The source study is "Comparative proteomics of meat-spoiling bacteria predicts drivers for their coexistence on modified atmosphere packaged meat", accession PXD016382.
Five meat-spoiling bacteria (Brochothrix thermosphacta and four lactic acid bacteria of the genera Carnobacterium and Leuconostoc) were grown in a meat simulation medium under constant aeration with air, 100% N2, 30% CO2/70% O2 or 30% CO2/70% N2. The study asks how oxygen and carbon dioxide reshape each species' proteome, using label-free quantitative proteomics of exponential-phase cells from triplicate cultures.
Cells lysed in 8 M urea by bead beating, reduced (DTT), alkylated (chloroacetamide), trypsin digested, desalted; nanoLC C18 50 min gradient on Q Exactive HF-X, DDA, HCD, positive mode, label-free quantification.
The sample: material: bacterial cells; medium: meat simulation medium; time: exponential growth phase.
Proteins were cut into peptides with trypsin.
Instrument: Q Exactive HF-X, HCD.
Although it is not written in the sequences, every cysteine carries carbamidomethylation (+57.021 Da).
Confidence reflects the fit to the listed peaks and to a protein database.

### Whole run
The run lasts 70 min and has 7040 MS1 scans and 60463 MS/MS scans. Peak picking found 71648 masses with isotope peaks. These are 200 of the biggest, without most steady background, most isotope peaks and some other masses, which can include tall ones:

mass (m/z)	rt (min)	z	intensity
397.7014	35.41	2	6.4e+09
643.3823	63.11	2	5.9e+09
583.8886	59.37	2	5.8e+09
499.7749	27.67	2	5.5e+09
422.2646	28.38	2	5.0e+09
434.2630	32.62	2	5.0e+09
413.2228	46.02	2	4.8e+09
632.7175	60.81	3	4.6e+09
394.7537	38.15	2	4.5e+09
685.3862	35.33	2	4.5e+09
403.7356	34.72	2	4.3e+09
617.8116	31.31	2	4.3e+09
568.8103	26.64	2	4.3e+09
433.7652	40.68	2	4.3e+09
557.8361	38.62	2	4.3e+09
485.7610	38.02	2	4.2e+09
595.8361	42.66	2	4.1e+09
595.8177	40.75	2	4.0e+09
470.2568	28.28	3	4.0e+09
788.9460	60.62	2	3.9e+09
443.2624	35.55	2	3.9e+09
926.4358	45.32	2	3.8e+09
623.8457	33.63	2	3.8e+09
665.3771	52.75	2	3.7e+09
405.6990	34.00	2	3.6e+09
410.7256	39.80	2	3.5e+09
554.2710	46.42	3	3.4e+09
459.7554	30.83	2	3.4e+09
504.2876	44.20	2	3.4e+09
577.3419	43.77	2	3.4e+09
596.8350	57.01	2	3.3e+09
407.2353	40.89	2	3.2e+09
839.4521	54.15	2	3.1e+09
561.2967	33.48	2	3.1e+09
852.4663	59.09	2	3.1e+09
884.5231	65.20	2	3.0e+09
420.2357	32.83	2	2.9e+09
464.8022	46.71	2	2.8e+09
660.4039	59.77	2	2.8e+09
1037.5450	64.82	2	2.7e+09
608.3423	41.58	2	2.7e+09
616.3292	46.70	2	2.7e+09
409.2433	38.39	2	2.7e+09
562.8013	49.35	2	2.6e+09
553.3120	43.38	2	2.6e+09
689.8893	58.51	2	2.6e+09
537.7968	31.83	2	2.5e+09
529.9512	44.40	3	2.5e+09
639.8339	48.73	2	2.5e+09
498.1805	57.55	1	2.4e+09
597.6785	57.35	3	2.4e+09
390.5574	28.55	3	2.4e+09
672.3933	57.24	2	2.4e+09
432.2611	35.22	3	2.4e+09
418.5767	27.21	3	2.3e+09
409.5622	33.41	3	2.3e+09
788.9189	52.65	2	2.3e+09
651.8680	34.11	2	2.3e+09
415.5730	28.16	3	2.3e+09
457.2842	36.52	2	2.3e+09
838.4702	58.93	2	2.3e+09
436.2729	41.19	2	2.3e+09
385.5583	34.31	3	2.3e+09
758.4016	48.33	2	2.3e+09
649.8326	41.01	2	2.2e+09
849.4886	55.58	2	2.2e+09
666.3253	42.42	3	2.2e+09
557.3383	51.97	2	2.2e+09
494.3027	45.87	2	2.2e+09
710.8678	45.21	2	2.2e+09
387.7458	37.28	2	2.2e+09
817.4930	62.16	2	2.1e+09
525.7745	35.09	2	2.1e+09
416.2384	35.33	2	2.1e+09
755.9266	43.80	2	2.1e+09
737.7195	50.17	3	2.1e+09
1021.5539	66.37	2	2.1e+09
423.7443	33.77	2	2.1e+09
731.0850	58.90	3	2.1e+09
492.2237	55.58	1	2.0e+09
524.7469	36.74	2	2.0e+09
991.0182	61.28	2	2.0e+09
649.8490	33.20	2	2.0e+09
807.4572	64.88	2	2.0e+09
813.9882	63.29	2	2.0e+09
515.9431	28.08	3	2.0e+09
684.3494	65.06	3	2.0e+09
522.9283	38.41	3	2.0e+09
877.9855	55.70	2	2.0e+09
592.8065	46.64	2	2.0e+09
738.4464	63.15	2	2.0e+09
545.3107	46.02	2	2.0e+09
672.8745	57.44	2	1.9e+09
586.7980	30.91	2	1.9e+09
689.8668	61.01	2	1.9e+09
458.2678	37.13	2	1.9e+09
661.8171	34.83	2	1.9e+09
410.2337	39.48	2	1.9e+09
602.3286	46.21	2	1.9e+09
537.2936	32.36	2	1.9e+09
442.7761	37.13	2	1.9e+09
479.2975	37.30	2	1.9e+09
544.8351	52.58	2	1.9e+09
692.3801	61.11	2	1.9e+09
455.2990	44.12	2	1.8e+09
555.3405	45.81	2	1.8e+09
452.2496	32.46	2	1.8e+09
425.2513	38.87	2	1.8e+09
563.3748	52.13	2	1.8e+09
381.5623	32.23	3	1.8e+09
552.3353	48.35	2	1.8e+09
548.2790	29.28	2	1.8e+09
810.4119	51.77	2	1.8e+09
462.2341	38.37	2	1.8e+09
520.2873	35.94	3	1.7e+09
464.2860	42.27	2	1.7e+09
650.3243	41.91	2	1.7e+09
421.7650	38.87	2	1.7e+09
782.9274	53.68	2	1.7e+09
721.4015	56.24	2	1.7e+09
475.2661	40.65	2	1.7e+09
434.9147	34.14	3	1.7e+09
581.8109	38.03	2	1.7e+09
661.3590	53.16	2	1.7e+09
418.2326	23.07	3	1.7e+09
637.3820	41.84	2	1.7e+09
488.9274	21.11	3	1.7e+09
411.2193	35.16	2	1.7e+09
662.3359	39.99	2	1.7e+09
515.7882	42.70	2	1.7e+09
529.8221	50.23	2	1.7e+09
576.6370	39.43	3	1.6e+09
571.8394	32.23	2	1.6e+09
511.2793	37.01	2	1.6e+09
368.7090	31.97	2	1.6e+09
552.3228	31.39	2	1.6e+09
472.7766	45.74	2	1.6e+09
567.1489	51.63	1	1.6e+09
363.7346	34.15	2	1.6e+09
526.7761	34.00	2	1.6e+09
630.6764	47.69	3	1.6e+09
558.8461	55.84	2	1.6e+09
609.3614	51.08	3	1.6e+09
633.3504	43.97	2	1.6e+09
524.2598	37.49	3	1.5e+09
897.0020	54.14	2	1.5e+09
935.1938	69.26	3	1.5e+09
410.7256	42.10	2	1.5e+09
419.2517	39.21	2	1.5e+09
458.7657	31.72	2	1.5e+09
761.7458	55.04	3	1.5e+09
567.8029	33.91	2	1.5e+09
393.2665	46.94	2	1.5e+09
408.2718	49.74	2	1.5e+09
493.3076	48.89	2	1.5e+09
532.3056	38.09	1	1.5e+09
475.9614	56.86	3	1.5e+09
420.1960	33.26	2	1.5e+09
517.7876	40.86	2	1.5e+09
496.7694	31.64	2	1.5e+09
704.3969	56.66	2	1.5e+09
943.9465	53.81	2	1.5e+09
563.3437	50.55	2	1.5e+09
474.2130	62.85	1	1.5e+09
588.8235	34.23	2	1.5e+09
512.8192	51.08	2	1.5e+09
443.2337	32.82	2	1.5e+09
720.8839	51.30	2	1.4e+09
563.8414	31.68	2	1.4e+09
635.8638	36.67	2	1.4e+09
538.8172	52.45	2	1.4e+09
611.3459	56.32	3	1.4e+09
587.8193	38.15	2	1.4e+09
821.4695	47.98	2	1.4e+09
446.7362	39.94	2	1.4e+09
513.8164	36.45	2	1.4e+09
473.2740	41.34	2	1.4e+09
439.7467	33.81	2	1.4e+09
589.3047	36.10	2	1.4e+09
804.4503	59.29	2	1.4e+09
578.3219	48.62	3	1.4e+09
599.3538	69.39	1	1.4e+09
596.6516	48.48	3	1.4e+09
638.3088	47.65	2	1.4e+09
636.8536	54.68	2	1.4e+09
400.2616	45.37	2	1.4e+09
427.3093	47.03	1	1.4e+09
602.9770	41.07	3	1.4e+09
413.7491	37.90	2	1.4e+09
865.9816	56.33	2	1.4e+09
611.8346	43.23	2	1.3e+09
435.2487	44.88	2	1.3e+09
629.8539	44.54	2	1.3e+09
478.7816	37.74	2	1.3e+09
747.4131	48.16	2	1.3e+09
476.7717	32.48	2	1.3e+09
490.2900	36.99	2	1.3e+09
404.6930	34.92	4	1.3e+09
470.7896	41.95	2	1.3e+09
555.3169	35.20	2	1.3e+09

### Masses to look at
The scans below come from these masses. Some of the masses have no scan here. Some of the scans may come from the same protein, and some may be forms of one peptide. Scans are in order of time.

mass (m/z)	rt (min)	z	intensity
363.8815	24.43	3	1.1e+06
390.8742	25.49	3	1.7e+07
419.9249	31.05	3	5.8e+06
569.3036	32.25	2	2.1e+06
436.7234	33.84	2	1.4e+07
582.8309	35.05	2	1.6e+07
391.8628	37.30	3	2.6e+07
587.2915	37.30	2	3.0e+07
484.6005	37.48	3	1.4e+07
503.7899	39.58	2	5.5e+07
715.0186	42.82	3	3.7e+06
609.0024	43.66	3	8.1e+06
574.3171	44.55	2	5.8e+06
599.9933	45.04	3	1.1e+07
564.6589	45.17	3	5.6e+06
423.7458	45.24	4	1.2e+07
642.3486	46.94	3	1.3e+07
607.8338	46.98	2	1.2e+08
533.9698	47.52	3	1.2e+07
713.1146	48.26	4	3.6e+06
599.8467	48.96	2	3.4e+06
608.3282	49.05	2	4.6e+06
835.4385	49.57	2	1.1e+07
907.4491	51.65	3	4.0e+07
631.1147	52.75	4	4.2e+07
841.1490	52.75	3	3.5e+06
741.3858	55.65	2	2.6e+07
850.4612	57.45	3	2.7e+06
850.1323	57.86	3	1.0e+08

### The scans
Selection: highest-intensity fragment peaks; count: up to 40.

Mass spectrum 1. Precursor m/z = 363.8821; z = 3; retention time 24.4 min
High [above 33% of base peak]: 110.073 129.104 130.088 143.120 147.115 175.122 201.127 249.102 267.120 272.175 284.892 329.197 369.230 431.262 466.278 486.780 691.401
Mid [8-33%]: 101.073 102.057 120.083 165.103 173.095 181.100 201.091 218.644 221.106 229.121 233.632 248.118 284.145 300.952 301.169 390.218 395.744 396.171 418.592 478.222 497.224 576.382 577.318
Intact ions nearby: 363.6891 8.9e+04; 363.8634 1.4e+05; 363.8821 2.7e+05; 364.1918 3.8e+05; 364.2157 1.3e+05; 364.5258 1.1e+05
Identified fragments:
102.06  imm E
129.10  y1-H2O
130.09  y1-NH3
147.12  y1
201.13  a2
229.12  b2
395.74  y7(2+)
431.26  y8(2+)
486.78  y9-H2O(2+)
576.38  y5
Candidate: VEAVDKTTVK (confident, 99%)
Protein: ABC transporter substrate-binding protein (CNY62_11230, A0A1D2KW31)

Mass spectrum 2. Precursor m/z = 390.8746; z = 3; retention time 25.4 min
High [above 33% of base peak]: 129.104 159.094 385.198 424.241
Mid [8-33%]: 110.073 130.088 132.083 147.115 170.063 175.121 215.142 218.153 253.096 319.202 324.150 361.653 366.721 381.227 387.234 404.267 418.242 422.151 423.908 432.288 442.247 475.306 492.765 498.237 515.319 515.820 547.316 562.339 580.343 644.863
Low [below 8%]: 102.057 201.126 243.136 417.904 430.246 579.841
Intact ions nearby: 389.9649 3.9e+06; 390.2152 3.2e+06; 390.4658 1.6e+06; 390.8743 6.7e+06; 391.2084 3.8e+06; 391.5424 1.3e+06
Identified fragments:
110.07  imm H
129.10  y1-H2O
130.09  y1-NH3
147.12  y1
159.09  imm W
201.13  y2-NH3
218.15  y2
319.20  y3
324.15  b2
361.65  b6-NH3(2+)
366.72  y7(2+)
385.20  p-NH3(3+)
432.29  y4
492.77  y9(2+)
547.32  y5
Candidate: WHDGKDLTAK (confident, 99%)
Protein: ABC transporter substrate-binding protein (CNY62_11230, A0A1D2KW31)

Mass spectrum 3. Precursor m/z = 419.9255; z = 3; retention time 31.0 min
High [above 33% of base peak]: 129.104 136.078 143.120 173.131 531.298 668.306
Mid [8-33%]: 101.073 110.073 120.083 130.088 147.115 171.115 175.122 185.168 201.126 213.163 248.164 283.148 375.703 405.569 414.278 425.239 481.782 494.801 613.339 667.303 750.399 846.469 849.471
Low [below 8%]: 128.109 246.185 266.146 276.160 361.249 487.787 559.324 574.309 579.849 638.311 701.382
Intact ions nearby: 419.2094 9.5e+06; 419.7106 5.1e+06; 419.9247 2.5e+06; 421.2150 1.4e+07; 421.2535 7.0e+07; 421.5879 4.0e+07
Identified fragments:
129.10  y1-H2O
130.09  y1-NH3
143.12  a2
147.12  y1
171.12  b2
246.19  y2
414.28  y4
487.79  y9(2+)
579.85  y11(2+)
846.47  y8
Candidate: VALKTETTPAVK (confident, 99%)
Protein: Anion ABC transporter (Permease)-Major facilitator superfamily MFS_1 transporter (BTBSAS_10108, A0A1D2KVI3)

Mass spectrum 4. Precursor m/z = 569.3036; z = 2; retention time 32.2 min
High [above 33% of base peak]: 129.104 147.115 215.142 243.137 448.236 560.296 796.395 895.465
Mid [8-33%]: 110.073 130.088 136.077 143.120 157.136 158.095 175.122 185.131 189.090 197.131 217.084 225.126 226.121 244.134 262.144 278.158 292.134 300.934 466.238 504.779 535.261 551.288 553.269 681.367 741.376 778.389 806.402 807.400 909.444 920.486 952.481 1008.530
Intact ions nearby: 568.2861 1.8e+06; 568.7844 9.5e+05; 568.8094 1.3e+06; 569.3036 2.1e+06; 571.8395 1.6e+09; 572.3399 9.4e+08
Identified fragments:
129.10  y1-H2O
130.09  y1-NH3
147.12  y1
215.14  a2
225.13  b2-H2O
243.14  b2
244.13  y2-H2O
262.14  y2
292.13  internal-SGF
448.24  y8(2+)
466.24  y4
504.78  y9(2+)
535.26  y5-H2O
553.27  y5
560.30  p-H2O(2+)
681.37  y6
778.39  y7-H2O
796.40  y7
895.47  y8
Candidate: ELVDKSGFDK (confident, 99%)
Protein: ABC transporter substrate-binding protein (CNY62_11230, A0A1D2KW31)

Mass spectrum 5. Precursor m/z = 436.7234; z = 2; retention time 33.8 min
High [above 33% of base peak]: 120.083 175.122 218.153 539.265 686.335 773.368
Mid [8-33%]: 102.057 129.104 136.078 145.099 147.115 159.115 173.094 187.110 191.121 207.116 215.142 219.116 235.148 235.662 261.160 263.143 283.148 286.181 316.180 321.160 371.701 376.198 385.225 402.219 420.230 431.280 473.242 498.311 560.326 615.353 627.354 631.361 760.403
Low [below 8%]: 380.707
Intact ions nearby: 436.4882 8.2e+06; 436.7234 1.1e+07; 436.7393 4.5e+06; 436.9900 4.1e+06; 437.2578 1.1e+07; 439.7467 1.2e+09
Identified fragments:
120.08  imm F
136.08  imm Y
159.12  a2
175.12  y1
187.11  b2
376.20  y3
539.27  y4
686.34  y5
773.37  y6
Candidate: VSFYSNR (confident, 99%)
Protein: Anion ABC transporter (Permease)-Major facilitator superfamily MFS_1 transporter (BTBSAS_10108, A0A1D2KVI3)

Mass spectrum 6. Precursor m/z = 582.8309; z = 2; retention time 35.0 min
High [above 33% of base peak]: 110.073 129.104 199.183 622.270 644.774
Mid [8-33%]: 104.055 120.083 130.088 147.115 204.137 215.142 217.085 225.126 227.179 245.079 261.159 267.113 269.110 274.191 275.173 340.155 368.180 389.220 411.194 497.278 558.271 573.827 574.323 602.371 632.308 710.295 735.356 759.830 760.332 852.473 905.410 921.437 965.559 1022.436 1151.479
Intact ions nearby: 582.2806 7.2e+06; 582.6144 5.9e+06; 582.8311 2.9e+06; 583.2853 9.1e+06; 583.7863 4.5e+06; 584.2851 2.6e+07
Identified fragments:
130.09  y1-NH3
147.12  y1
573.83  p-H2O(2+)
602.37  y5
852.47  y7
965.56  y8
Candidate: QALSYALDRK (likely, 75%); else IIGTDLYQGGK (unlikely, 10%); else none of these (unlikely, 15%)
The evidence is split between these peptides.
Protein: ABC transporter substrate-binding protein (CNY62_11230, A0A1D2KW31), if the peptide is right

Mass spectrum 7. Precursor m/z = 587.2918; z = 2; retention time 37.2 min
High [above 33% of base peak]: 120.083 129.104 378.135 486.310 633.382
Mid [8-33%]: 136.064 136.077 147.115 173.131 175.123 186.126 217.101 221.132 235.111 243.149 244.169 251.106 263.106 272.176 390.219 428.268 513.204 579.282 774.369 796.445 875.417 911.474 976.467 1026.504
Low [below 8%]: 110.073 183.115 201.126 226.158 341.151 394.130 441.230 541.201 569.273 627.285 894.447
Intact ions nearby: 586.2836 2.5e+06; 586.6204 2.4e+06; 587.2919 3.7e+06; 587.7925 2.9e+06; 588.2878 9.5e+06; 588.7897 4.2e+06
Identified fragments:
120.08  imm F
129.10  y1-H2O
136.08  imm Y
147.12  y1
186.13  internal-GK
226.16  y2-H2O
235.11  a2
243.15  internal-GGK
244.17  y2
263.11  b2
378.14  b3
390.22  internal-FGGK
394.13  internal-DDY
486.31  y5
513.20  a4
541.20  b4
633.38  y6
796.45  y7
894.45  y8-NH3
911.47  y8
1026.50  y9
Candidate: FDDYFGGKPK (confident, 99%)
Protein: ABC transporter substrate-binding protein (CNY62_11230, A0A1D2KW31)

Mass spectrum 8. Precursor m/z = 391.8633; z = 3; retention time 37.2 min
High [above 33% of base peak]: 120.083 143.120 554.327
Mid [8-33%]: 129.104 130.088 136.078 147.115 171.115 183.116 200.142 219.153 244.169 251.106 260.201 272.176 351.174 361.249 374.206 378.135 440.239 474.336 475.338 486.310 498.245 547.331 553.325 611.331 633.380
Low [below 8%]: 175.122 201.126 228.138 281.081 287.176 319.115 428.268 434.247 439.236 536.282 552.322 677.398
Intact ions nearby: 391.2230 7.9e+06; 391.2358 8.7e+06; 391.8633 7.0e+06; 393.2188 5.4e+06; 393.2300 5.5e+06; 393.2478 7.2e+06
The same neutral mass as scan 7, in a different charge state and at about the same time. Recurring here: that scan's b3, y1, y2, y5 and y6.
Identified fragments:
120.08  imm F
129.10  y1-H2O
130.09  y1-NH3
136.08  imm Y
147.12  y1
244.17  y2
378.14  b3
486.31  y5
633.38  y6
Candidate: FDDYFGGKPK (confident, 99%)
Protein: ABC transporter substrate-binding protein (CNY62_11230, A0A1D2KW31)

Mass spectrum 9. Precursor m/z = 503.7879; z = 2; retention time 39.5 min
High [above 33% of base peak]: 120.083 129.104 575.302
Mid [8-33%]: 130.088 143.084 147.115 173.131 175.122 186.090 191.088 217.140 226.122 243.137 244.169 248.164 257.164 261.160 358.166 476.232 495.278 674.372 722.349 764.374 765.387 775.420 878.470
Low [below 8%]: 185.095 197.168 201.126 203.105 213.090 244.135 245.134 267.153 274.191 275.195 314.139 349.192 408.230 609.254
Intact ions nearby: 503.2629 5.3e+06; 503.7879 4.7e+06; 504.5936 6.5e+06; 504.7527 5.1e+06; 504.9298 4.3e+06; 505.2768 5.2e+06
Identified fragments:
120.08  imm F
129.10  y1-H2O
130.09  y1-NH3
147.12  y1
244.14  y2-NH3
261.16  y2
358.17  internal-LDE
408.23  y3
495.28  p-NH3(2+)
765.39  y6
878.47  y7
Candidate: KLDELFNK (confident, 99%)
Protein: ABC transporter substrate-binding protein (CNY62_11230, A0A1D2KW31)
Likely co-fragmented peptide: ETTVVWDR (2+), giving y1 175.12, y3 476.23, y4 575.30, y5 674.37, y6 775.42

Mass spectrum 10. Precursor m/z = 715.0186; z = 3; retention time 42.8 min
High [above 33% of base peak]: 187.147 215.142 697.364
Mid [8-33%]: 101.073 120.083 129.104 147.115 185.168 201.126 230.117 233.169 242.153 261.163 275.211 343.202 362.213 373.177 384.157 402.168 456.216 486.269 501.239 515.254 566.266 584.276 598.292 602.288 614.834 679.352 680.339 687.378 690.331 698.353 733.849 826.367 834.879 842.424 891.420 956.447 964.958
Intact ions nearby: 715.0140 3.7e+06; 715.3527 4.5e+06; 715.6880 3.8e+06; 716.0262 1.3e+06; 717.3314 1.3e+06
Identified fragments:
120.08  imm F
129.10  y1-H2O
147.12  y1
187.15  a2
201.13  internal-LS
215.14  b2
233.17  internal-LF-CO
261.16  internal-LF
275.21  y2
362.21  b3
690.33  y11(2+)
733.85  y12(2+)
826.37  y14-NH3(2+)
834.88  y14(2+)
842.42  y7
891.42  y15(2+)
956.45  y16-NH3(2+)
964.96  y16(2+)
Candidate: TLFLSDSPYNYSNNHDKK (probable, 90%)
Protein: ABC transporter substrate-binding protein (CNY62_11230, A0A1D2KW31)

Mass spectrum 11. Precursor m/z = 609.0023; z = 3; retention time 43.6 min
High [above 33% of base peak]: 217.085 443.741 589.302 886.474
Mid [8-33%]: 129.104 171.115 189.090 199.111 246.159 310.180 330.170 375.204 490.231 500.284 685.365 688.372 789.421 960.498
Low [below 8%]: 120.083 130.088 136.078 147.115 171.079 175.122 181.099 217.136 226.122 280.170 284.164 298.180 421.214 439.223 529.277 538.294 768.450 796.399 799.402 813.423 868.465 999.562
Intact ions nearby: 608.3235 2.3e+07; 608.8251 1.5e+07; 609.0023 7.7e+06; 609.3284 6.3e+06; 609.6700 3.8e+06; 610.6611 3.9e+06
Identified fragments:
120.08  imm F
129.10  y1-H2O
130.09  y1-NH3
136.08  imm Y
147.12  y1
226.12  b2-NH3
310.18  y2
421.21  y3-H2O
439.22  y3
529.28  y8(2+)
538.29  y4
685.37  y5
768.45  b8
796.40  y6-NH3
813.42  y6
960.50  y7
Candidate: NKKPVGSGPFQFVEYK (confident, 99%)
Protein: ABC transporter substrate-binding protein (CNY62_11230, A0A1D2KW31)
Likely co-fragmented peptide: TDLPTVVDEAR (2+), giving y1 175.12, b2 217.09, y2 246.16, b3 330.17, y3 375.20, y4 490.23, y5 589.30, y6 688.37, y7 789.42, y8 886.47, y9 999.56

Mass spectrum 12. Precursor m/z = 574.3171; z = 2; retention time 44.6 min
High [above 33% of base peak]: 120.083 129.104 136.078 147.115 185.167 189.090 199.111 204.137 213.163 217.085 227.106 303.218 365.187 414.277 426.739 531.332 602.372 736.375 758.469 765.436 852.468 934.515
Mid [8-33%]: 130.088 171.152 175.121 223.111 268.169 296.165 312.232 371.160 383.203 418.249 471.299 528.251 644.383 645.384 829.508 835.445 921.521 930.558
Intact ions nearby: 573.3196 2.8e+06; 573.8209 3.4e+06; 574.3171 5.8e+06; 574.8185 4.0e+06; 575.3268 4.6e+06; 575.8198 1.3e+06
Identified fragments:
129.10  y1-H2O
130.09  y1-NH3
136.08  imm Y
147.12  y1
268.17  a3
296.17  b3
303.22  y2
365.19  b4-H2O
383.20  b4
418.25  y3
426.74  y7(2+)
528.25  b5-H2O
531.33  y4
602.37  y5
765.44  y6
835.45  y7-NH3
852.47  y7
Candidate: (pyro)-QALSYALDRK (confident, 99%)
Protein: ABC transporter substrate-binding protein (CNY62_11230, A0A1D2KW31)

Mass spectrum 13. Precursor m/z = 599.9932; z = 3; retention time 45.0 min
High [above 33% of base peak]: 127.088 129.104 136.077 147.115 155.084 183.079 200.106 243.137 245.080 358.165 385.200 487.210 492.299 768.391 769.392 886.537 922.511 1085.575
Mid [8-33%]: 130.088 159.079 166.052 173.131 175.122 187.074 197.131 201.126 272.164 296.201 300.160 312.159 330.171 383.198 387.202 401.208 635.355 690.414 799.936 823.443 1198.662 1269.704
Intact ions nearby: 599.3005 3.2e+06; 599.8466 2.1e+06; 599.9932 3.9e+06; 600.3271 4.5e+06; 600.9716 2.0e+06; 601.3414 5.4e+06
Identified fragments:
129.10  y1-H2O
130.09  y1-NH3
136.08  imm Y
147.12  y1
183.08  b2-NH3
200.11  b2
272.16  internal-SIA
312.16  internal-ESI-H2O
330.17  internal-ESI
401.21  internal-ESIA
635.36  y10(2+)
799.94  y13(2+)
823.44  y6
922.51  y7
1085.58  y8
1198.66  y9
1269.70  y10
Candidate: AQESIALYVQQEYKK (confident, 99%)
Protein: ABC transporter substrate-binding protein (CNY62_11230, A0A1D2KW31)

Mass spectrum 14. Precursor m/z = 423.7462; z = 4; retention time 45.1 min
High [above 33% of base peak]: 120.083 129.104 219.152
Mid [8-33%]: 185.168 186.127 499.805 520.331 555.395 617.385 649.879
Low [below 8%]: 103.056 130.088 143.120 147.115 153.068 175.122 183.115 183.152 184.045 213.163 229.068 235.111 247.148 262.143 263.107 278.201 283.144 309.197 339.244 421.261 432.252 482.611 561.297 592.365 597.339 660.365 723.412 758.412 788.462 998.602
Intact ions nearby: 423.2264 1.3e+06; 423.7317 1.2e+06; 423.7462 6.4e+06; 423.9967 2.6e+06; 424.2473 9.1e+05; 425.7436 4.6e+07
Identified fragments:
120.08  imm F
129.10  y1-H2O
130.09  y1-NH3
147.12  y1
186.13  internal-GK
219.15  a2
235.11  internal-FD-CO
247.15  b2
262.14  y2
263.11  internal-FD
339.24  internal-KPL
432.25  y4
482.61  y13(3+)
499.81  y9(2+)
561.30  y5
592.37  y11(2+)
649.88  y12(2+)
660.37  y6
723.41  y13(2+)
788.46  y7
998.60  y9
Candidate: FVFDGKPLKVEAVDK (confident, 99%)
Protein: ABC transporter substrate-binding protein (CNY62_11230, A0A1D2KW31)

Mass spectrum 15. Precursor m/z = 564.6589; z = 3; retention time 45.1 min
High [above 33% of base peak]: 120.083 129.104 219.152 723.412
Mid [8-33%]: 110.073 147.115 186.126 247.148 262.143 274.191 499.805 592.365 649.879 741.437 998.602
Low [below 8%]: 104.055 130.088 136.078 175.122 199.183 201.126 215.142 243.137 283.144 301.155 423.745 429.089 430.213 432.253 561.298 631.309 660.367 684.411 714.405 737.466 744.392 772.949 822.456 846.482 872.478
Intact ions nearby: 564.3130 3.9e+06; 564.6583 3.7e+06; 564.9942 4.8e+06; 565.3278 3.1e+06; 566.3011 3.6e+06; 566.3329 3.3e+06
Same neutral mass as scan 14, at another charge and at about the same time. Recurring here: scan 14's y4, y5, y6, y9, y9(2+), y11(2+), y12(2+) and y13(2+).
Identified fragments:
120.08  imm F
129.10  y1-H2O
130.09  y1-NH3
147.12  y1
186.13  internal-GK
219.15  a2
247.15  b2
262.14  y2
301.16  internal-DGK
432.25  y4
499.81  y9(2+)
561.30  y5
592.37  y11(2+)
649.88  y12(2+)
660.37  y6
714.41  y13-H2O(2+)
723.41  y13(2+)
772.95  y14(2+)
846.48  p(2+)
998.60  y9
Candidate: FVFDGKPLKVEAVDK (confident, 99%)
Protein: ABC transporter substrate-binding protein (CNY62_11230, A0A1D2KW31)

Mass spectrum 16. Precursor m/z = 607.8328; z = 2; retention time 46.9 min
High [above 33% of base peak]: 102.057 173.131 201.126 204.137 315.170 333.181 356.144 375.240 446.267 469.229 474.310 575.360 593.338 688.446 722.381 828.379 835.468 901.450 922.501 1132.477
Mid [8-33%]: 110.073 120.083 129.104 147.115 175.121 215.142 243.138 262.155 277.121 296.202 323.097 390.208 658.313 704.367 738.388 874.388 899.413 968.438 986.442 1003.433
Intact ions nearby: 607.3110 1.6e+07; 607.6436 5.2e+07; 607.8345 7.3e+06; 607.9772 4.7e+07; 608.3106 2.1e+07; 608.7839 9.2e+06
Identified fragments:
147.12  y1
173.13  a2
201.13  b2
296.20  b3-H2O
738.39  y6
901.45  y7
Candidate: LSIYYLNNSK (probable, 90%)
Protein: ABC transporter substrate-binding protein (CNY62_11230, A0A1D2KW31)

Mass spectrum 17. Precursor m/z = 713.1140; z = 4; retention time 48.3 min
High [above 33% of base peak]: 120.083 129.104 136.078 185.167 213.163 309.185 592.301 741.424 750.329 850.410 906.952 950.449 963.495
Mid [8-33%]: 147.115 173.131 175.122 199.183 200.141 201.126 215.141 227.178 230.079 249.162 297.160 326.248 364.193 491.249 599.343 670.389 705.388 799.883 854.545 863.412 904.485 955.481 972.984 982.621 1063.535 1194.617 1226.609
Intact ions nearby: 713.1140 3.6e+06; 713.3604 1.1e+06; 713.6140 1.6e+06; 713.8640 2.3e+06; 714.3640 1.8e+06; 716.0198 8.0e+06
Identified fragments:
120.08  imm F
129.10  y1-H2O
136.08  imm Y
147.12  y1
491.25  y4
592.30  y5
599.34  b5
670.39  b6
705.39  y6
741.42  b7
904.49  b8
955.48  b18(2+)
972.98  y18(2+)
1063.54  b20-H2O(2+)
1194.62  y11
Candidate: KELIDAAYGSDEYAKPASSFLTENTK selected as M+1 (probable, 90%)
Protein: ABC transporter substrate-binding protein (CNY62_11230, A0A1D2KW31)

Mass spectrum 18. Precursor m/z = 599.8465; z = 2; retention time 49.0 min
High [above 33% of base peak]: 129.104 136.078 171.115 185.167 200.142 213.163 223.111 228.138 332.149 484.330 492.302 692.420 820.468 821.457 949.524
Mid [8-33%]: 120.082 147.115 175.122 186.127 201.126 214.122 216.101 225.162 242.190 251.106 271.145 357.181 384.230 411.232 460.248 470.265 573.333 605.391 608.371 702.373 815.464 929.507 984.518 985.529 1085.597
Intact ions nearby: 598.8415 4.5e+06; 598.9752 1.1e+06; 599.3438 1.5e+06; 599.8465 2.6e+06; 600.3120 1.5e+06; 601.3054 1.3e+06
Identified fragments:
171.12  b2
242.19  a3
271.15  internal-GVN
332.15  y3
357.18  internal-NLE
384.23  b4
460.25  y4
470.27  internal-NLEL
573.33  y5
702.37  y6
815.46  y7
929.51  y8
1085.60  y10
Candidate: IGVNLELKPTD (confident, 99%)
Protein: ABC transporter substrate-binding protein (CNY62_11230, A0A1D2KW31)

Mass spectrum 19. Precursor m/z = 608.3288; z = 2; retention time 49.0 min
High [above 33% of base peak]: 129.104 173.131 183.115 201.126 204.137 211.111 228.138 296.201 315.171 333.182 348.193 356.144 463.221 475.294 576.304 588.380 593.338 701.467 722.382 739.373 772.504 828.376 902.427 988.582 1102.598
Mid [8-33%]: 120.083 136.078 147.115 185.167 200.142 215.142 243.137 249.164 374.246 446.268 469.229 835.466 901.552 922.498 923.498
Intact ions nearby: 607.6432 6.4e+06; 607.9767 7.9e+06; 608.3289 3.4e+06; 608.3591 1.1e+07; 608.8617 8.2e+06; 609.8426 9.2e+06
Compared with scan 16, the neutral mass is about 0.99 Da heavier. The peaks in common include that scan's b2 and y1. Moved by the same mass: that scan's y6 to 739.37.
Identified fragments:
129.10  y1-H2O
136.08  imm Y
147.12  y1
173.13  a2
183.12  b2-H2O
201.13  b2
296.20  b3-H2O
348.19  y3
463.22  y4
576.30  y5
739.37  y6
Candidate: LSIYYLN(deam)NSK (confident, 98%)
Protein: ABC transporter substrate-binding protein (CNY62_11230, A0A1D2KW31)

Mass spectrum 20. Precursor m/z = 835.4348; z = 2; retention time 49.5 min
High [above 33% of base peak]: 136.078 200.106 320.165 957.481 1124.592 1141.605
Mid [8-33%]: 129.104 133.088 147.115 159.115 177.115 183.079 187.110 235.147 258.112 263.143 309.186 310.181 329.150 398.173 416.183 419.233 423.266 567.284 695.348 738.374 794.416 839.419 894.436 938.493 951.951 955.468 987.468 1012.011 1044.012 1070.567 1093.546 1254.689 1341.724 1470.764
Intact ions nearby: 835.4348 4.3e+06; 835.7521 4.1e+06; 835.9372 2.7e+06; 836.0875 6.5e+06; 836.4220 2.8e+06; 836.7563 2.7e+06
Against scan 13, the neutral mass is about 128.10 Da lighter. The peaks in common include that scan's b2 and y1. Moved by the same mass: that scan's y6 to 695.35 (y5 here), y7 to 794.42 (y6 here), y8 to 957.48 (y7 here), y9 to 1070.57 (y8 here), y10 to 1141.61 (y9 here).
Identified fragments:
129.10  y1-H2O
136.08  imm Y
147.12  y1
183.08  b2-NH3
200.11  b2
235.15  internal-YV-CO
258.11  internal-QE
263.14  internal-YV
310.18  y2
329.15  b3
398.17  b4-H2O
416.18  b4
567.28  y4
695.35  y5
794.42  y6
957.48  y7
1070.57  y8
1141.61  y9
1254.69  y10
1341.72  y11
1470.76  y12
Candidate: AQESIALYVQQEYK (confident, 99%)
Protein: ABC transporter substrate-binding protein (CNY62_11230, A0A1D2KW31)

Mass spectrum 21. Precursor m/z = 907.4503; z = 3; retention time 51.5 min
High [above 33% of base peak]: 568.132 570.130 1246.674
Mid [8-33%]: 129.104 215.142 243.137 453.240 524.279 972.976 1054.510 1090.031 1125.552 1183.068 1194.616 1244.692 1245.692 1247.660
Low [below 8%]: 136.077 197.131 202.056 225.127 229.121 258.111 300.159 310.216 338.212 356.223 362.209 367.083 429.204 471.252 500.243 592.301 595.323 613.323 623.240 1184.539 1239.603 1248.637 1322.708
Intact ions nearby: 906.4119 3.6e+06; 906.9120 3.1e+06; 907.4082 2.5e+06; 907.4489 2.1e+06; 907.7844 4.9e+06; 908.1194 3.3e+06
Identified fragments:
129.10  y1-H2O
136.08  imm Y
215.14  a2
225.13  b2-H2O
229.12  internal-ID
243.14  b2
258.11  internal-DAA
300.16  internal-IDA
338.21  b3-H2O
356.22  b3
362.21  y3
453.24  b4-H2O
471.25  b4
524.28  b5-H2O
592.30  y5
595.32  b6-H2O
613.32  b6
972.98  y18(2+)
1054.51  y19(2+)
1090.03  y20(2+)
1125.55  y21(2+)
1183.07  y22(2+)
1194.62  y11
1239.60  y23(2+)
1322.71  y12
Candidate: ELIDAAYGSDEYAKPASSFLTENTK (probable, 90%)
Protein: ABC transporter substrate-binding protein (CNY62_11230, A0A1D2KW31)

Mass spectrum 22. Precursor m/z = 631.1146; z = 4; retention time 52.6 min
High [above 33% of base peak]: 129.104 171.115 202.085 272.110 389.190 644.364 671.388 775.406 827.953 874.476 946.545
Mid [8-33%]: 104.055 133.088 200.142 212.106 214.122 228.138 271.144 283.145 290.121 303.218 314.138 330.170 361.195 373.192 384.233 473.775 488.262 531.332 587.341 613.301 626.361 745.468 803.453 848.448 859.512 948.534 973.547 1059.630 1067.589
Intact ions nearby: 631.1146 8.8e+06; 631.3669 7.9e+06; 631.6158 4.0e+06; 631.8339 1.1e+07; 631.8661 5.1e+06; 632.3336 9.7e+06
Identified fragments:
129.10  y1-H2O
171.12  b2
271.14  internal-GVN
283.15  internal-PNA
303.22  y2
314.14  internal-PTD
330.17  internal-TLD
384.23  b4
473.78  y8(2+)
531.33  y4
626.36  b6
671.39  y12(2+)
745.47  y6
803.45  y22(3+)
827.95  y15(2+)
859.51  y7
946.55  y8
1059.63  y9
Candidate: IGVNLELKPTDPNALSNITLDRK (confident, 99%)
Protein: ABC transporter substrate-binding protein (CNY62_11230, A0A1D2KW31)

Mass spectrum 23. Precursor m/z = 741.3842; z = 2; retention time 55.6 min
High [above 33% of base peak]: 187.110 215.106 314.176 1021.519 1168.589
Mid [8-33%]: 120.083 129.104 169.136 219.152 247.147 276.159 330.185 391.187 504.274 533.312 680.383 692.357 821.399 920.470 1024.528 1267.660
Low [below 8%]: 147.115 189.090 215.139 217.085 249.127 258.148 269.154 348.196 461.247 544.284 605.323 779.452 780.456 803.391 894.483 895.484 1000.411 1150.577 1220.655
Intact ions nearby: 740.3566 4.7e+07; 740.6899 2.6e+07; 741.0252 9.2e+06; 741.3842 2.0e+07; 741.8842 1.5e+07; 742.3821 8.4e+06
Identified fragments:
120.08  imm F
129.10  y1-H2O
147.12  y1
187.11  a2
189.09  internal-ST
215.11  b2
217.09  internal-ES
219.15  internal-VF-CO
247.15  internal-VF
249.13  internal-FT
258.15  y2-H2O
276.16  y2
314.18  b3
330.19  internal-VFT-H2O
348.20  internal-VFT
391.19  y3
461.25  b4
504.27  y4
544.28  b5-H2O
605.32  y5
692.36  y6
803.39  y7-H2O
821.40  y7
920.47  y8
1021.52  y9
1150.58  y10-H2O
1168.59  y10
1267.66  y11
Candidate: DVVFTVESTLDEK (confident, 99%)
Protein: ABC transporter substrate-binding protein (CNY62_11230, A0A1D2KW31)

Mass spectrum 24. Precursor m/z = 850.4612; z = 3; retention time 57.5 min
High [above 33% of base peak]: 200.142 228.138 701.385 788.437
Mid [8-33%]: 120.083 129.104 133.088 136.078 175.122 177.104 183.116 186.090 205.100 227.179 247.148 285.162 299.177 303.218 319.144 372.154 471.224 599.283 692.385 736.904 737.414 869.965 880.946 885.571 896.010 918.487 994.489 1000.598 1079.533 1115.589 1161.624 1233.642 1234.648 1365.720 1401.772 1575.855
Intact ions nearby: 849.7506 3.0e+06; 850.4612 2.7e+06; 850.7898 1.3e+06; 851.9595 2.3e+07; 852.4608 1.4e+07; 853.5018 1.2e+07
Identified fragments:
136.08  imm Y
175.12  y1
186.09  internal-NA
200.14  a2
228.14  b2
299.18  b3
303.22  y2
372.15  internal-ADNA
599.28  b6
788.44  y14(2+)
869.97  y15(2+)
885.57  y8
1000.60  y9
1161.62  y21(2+)
1365.72  y12
1575.86  y14
Candidate: NIADNAVIYPISYDN(deam)AVLALDKR (probable, 90%)
Protein: ABC transporter substrate-binding protein (CNY62_11230, A0A1D2KW31)

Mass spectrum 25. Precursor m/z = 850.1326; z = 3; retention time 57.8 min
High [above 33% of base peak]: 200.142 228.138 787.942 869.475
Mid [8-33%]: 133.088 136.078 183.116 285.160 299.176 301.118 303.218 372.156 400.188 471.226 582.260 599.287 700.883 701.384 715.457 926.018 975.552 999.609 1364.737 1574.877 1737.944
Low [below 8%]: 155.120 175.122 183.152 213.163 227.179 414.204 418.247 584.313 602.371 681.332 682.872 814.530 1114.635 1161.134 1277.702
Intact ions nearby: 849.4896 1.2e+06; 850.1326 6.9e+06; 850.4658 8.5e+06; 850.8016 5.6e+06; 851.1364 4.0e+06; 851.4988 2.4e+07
Against scan 24, the neutral mass is about 0.99 Da lighter. Shared peaks include scan 24's b2, b3, b6, y1 and y2. Moved by the same mass, divided by the ion's charge: that scan's y9 to 999.61, y12 to 1364.74, y14 to 1574.88, y14(2+) to 787.94, y15(2+) to 869.48.
Identified fragments:
136.08  imm Y
175.12  y1
200.14  a2
213.16  internal-VI
228.14  b2
285.16  internal-NAV
299.18  b3
301.12  internal-ADN
303.22  y2
372.16  internal-ADNA
400.19  internal-DNAV
414.20  b4
418.25  y3
582.26  b6-NH3
599.29  b6
602.37  y5
681.33  b7-NH3
682.87  y12(2+)
715.46  y6
787.94  y14(2+)
814.53  y7
869.48  y15(2+)
926.02  y16(2+)
975.55  y17(2+)
999.61  y9
1114.64  y10
1161.13  y21(2+)
1277.70  y11
1364.74  y12
1574.88  y14
1737.94  y15
Candidate: NIADNAVIYPISYDNAVLALDKR (confident, 99%)
Protein: ABC transporter substrate-binding protein (CNY62_11230, A0A1D2KW31)

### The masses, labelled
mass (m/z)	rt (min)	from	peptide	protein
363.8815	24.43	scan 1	VEAVDKTTVK	ABC transporter substrate-binding protein (A0A1D2KW31)
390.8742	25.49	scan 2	WHDGKDLTAK	ABC transporter substrate-binding protein (A0A1D2KW31)
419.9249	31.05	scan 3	VALKTETTPAVK	Anion ABC transporter (Permease)-Major facilitator superfamily MFS_1 transporter (A0A1D2KVI3)
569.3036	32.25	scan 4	ELVDKSGFDK	ABC transporter substrate-binding protein (A0A1D2KW31)
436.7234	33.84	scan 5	VSFYSNR	Anion ABC transporter (Permease)-Major facilitator superfamily MFS_1 transporter (A0A1D2KVI3)
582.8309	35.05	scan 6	QALSYALDRK (uncertain)	ABC transporter substrate-binding protein (A0A1D2KW31), if the peptide is right
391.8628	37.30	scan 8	FDDYFGGKPK	ABC transporter substrate-binding protein (A0A1D2KW31)
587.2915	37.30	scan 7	FDDYFGGKPK	ABC transporter substrate-binding protein (A0A1D2KW31)
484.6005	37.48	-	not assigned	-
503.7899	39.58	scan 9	KLDELFNK	ABC transporter substrate-binding protein (A0A1D2KW31)
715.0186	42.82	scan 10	TLFLSDSPYNYSNNHDKK	ABC transporter substrate-binding protein (A0A1D2KW31)
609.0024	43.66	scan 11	NKKPVGSGPFQFVEYK	ABC transporter substrate-binding protein (A0A1D2KW31)
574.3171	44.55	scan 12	(pyro)-QALSYALDRK	ABC transporter substrate-binding protein (A0A1D2KW31)
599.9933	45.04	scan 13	AQESIALYVQQEYKK	ABC transporter substrate-binding protein (A0A1D2KW31)
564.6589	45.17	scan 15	FVFDGKPLKVEAVDK	ABC transporter substrate-binding protein (A0A1D2KW31)
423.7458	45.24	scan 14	FVFDGKPLKVEAVDK	ABC transporter substrate-binding protein (A0A1D2KW31)
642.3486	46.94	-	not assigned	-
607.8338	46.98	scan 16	LSIYYLNNSK	ABC transporter substrate-binding protein (A0A1D2KW31)
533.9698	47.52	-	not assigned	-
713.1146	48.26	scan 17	KELIDAAYGSDEYAKPASSFLTENTK selected as M+1	ABC transporter substrate-binding protein (A0A1D2KW31)
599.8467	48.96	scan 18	IGVNLELKPTD	ABC transporter substrate-binding protein (A0A1D2KW31)
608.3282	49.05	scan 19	LSIYYLN(deam)NSK	ABC transporter substrate-binding protein (A0A1D2KW31)
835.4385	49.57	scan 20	AQESIALYVQQEYK	ABC transporter substrate-binding protein (A0A1D2KW31)
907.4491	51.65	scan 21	ELIDAAYGSDEYAKPASSFLTENTK	ABC transporter substrate-binding protein (A0A1D2KW31)
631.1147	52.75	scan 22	IGVNLELKPTDPNALSNITLDRK	ABC transporter substrate-binding protein (A0A1D2KW31)
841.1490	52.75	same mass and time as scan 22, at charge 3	IGVNLELKPTDPNALSNITLDRK	ABC transporter substrate-binding protein (A0A1D2KW31)
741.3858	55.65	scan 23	DVVFTVESTLDEK	ABC transporter substrate-binding protein (A0A1D2KW31)
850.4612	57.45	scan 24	NIADNAVIYPISYDN(deam)AVLALDKR	ABC transporter substrate-binding protein (A0A1D2KW31)
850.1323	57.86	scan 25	NIADNAVIYPISYDNAVLALDKR	ABC transporter substrate-binding protein (A0A1D2KW31)

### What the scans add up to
- Scans 1, 2, 4, 7, 8, 9, 10, 11, 12, 13, 14, 15, 16, 17, 18, 19, 20, 21, 22, 23, 24 and 25: 18 peptides of ABC transporter substrate-binding protein (CNY62_11230, A0A1D2KW31). These scans cover residues 107-129, 138-156, 193-208, 218-227, 299-333, 351-360, 364-411, 433-457 and 477-499 of its 524 residues. Scan 6 may belong here too.
- Scans 3 and 5: 2 peptides of Anion ABC transporter (Permease)-Major facilitator superfamily MFS_1 transporter (BTBSAS_10108, A0A1D2KVI3). These scans cover residues 197-208 and 401-407 of its 409 residues.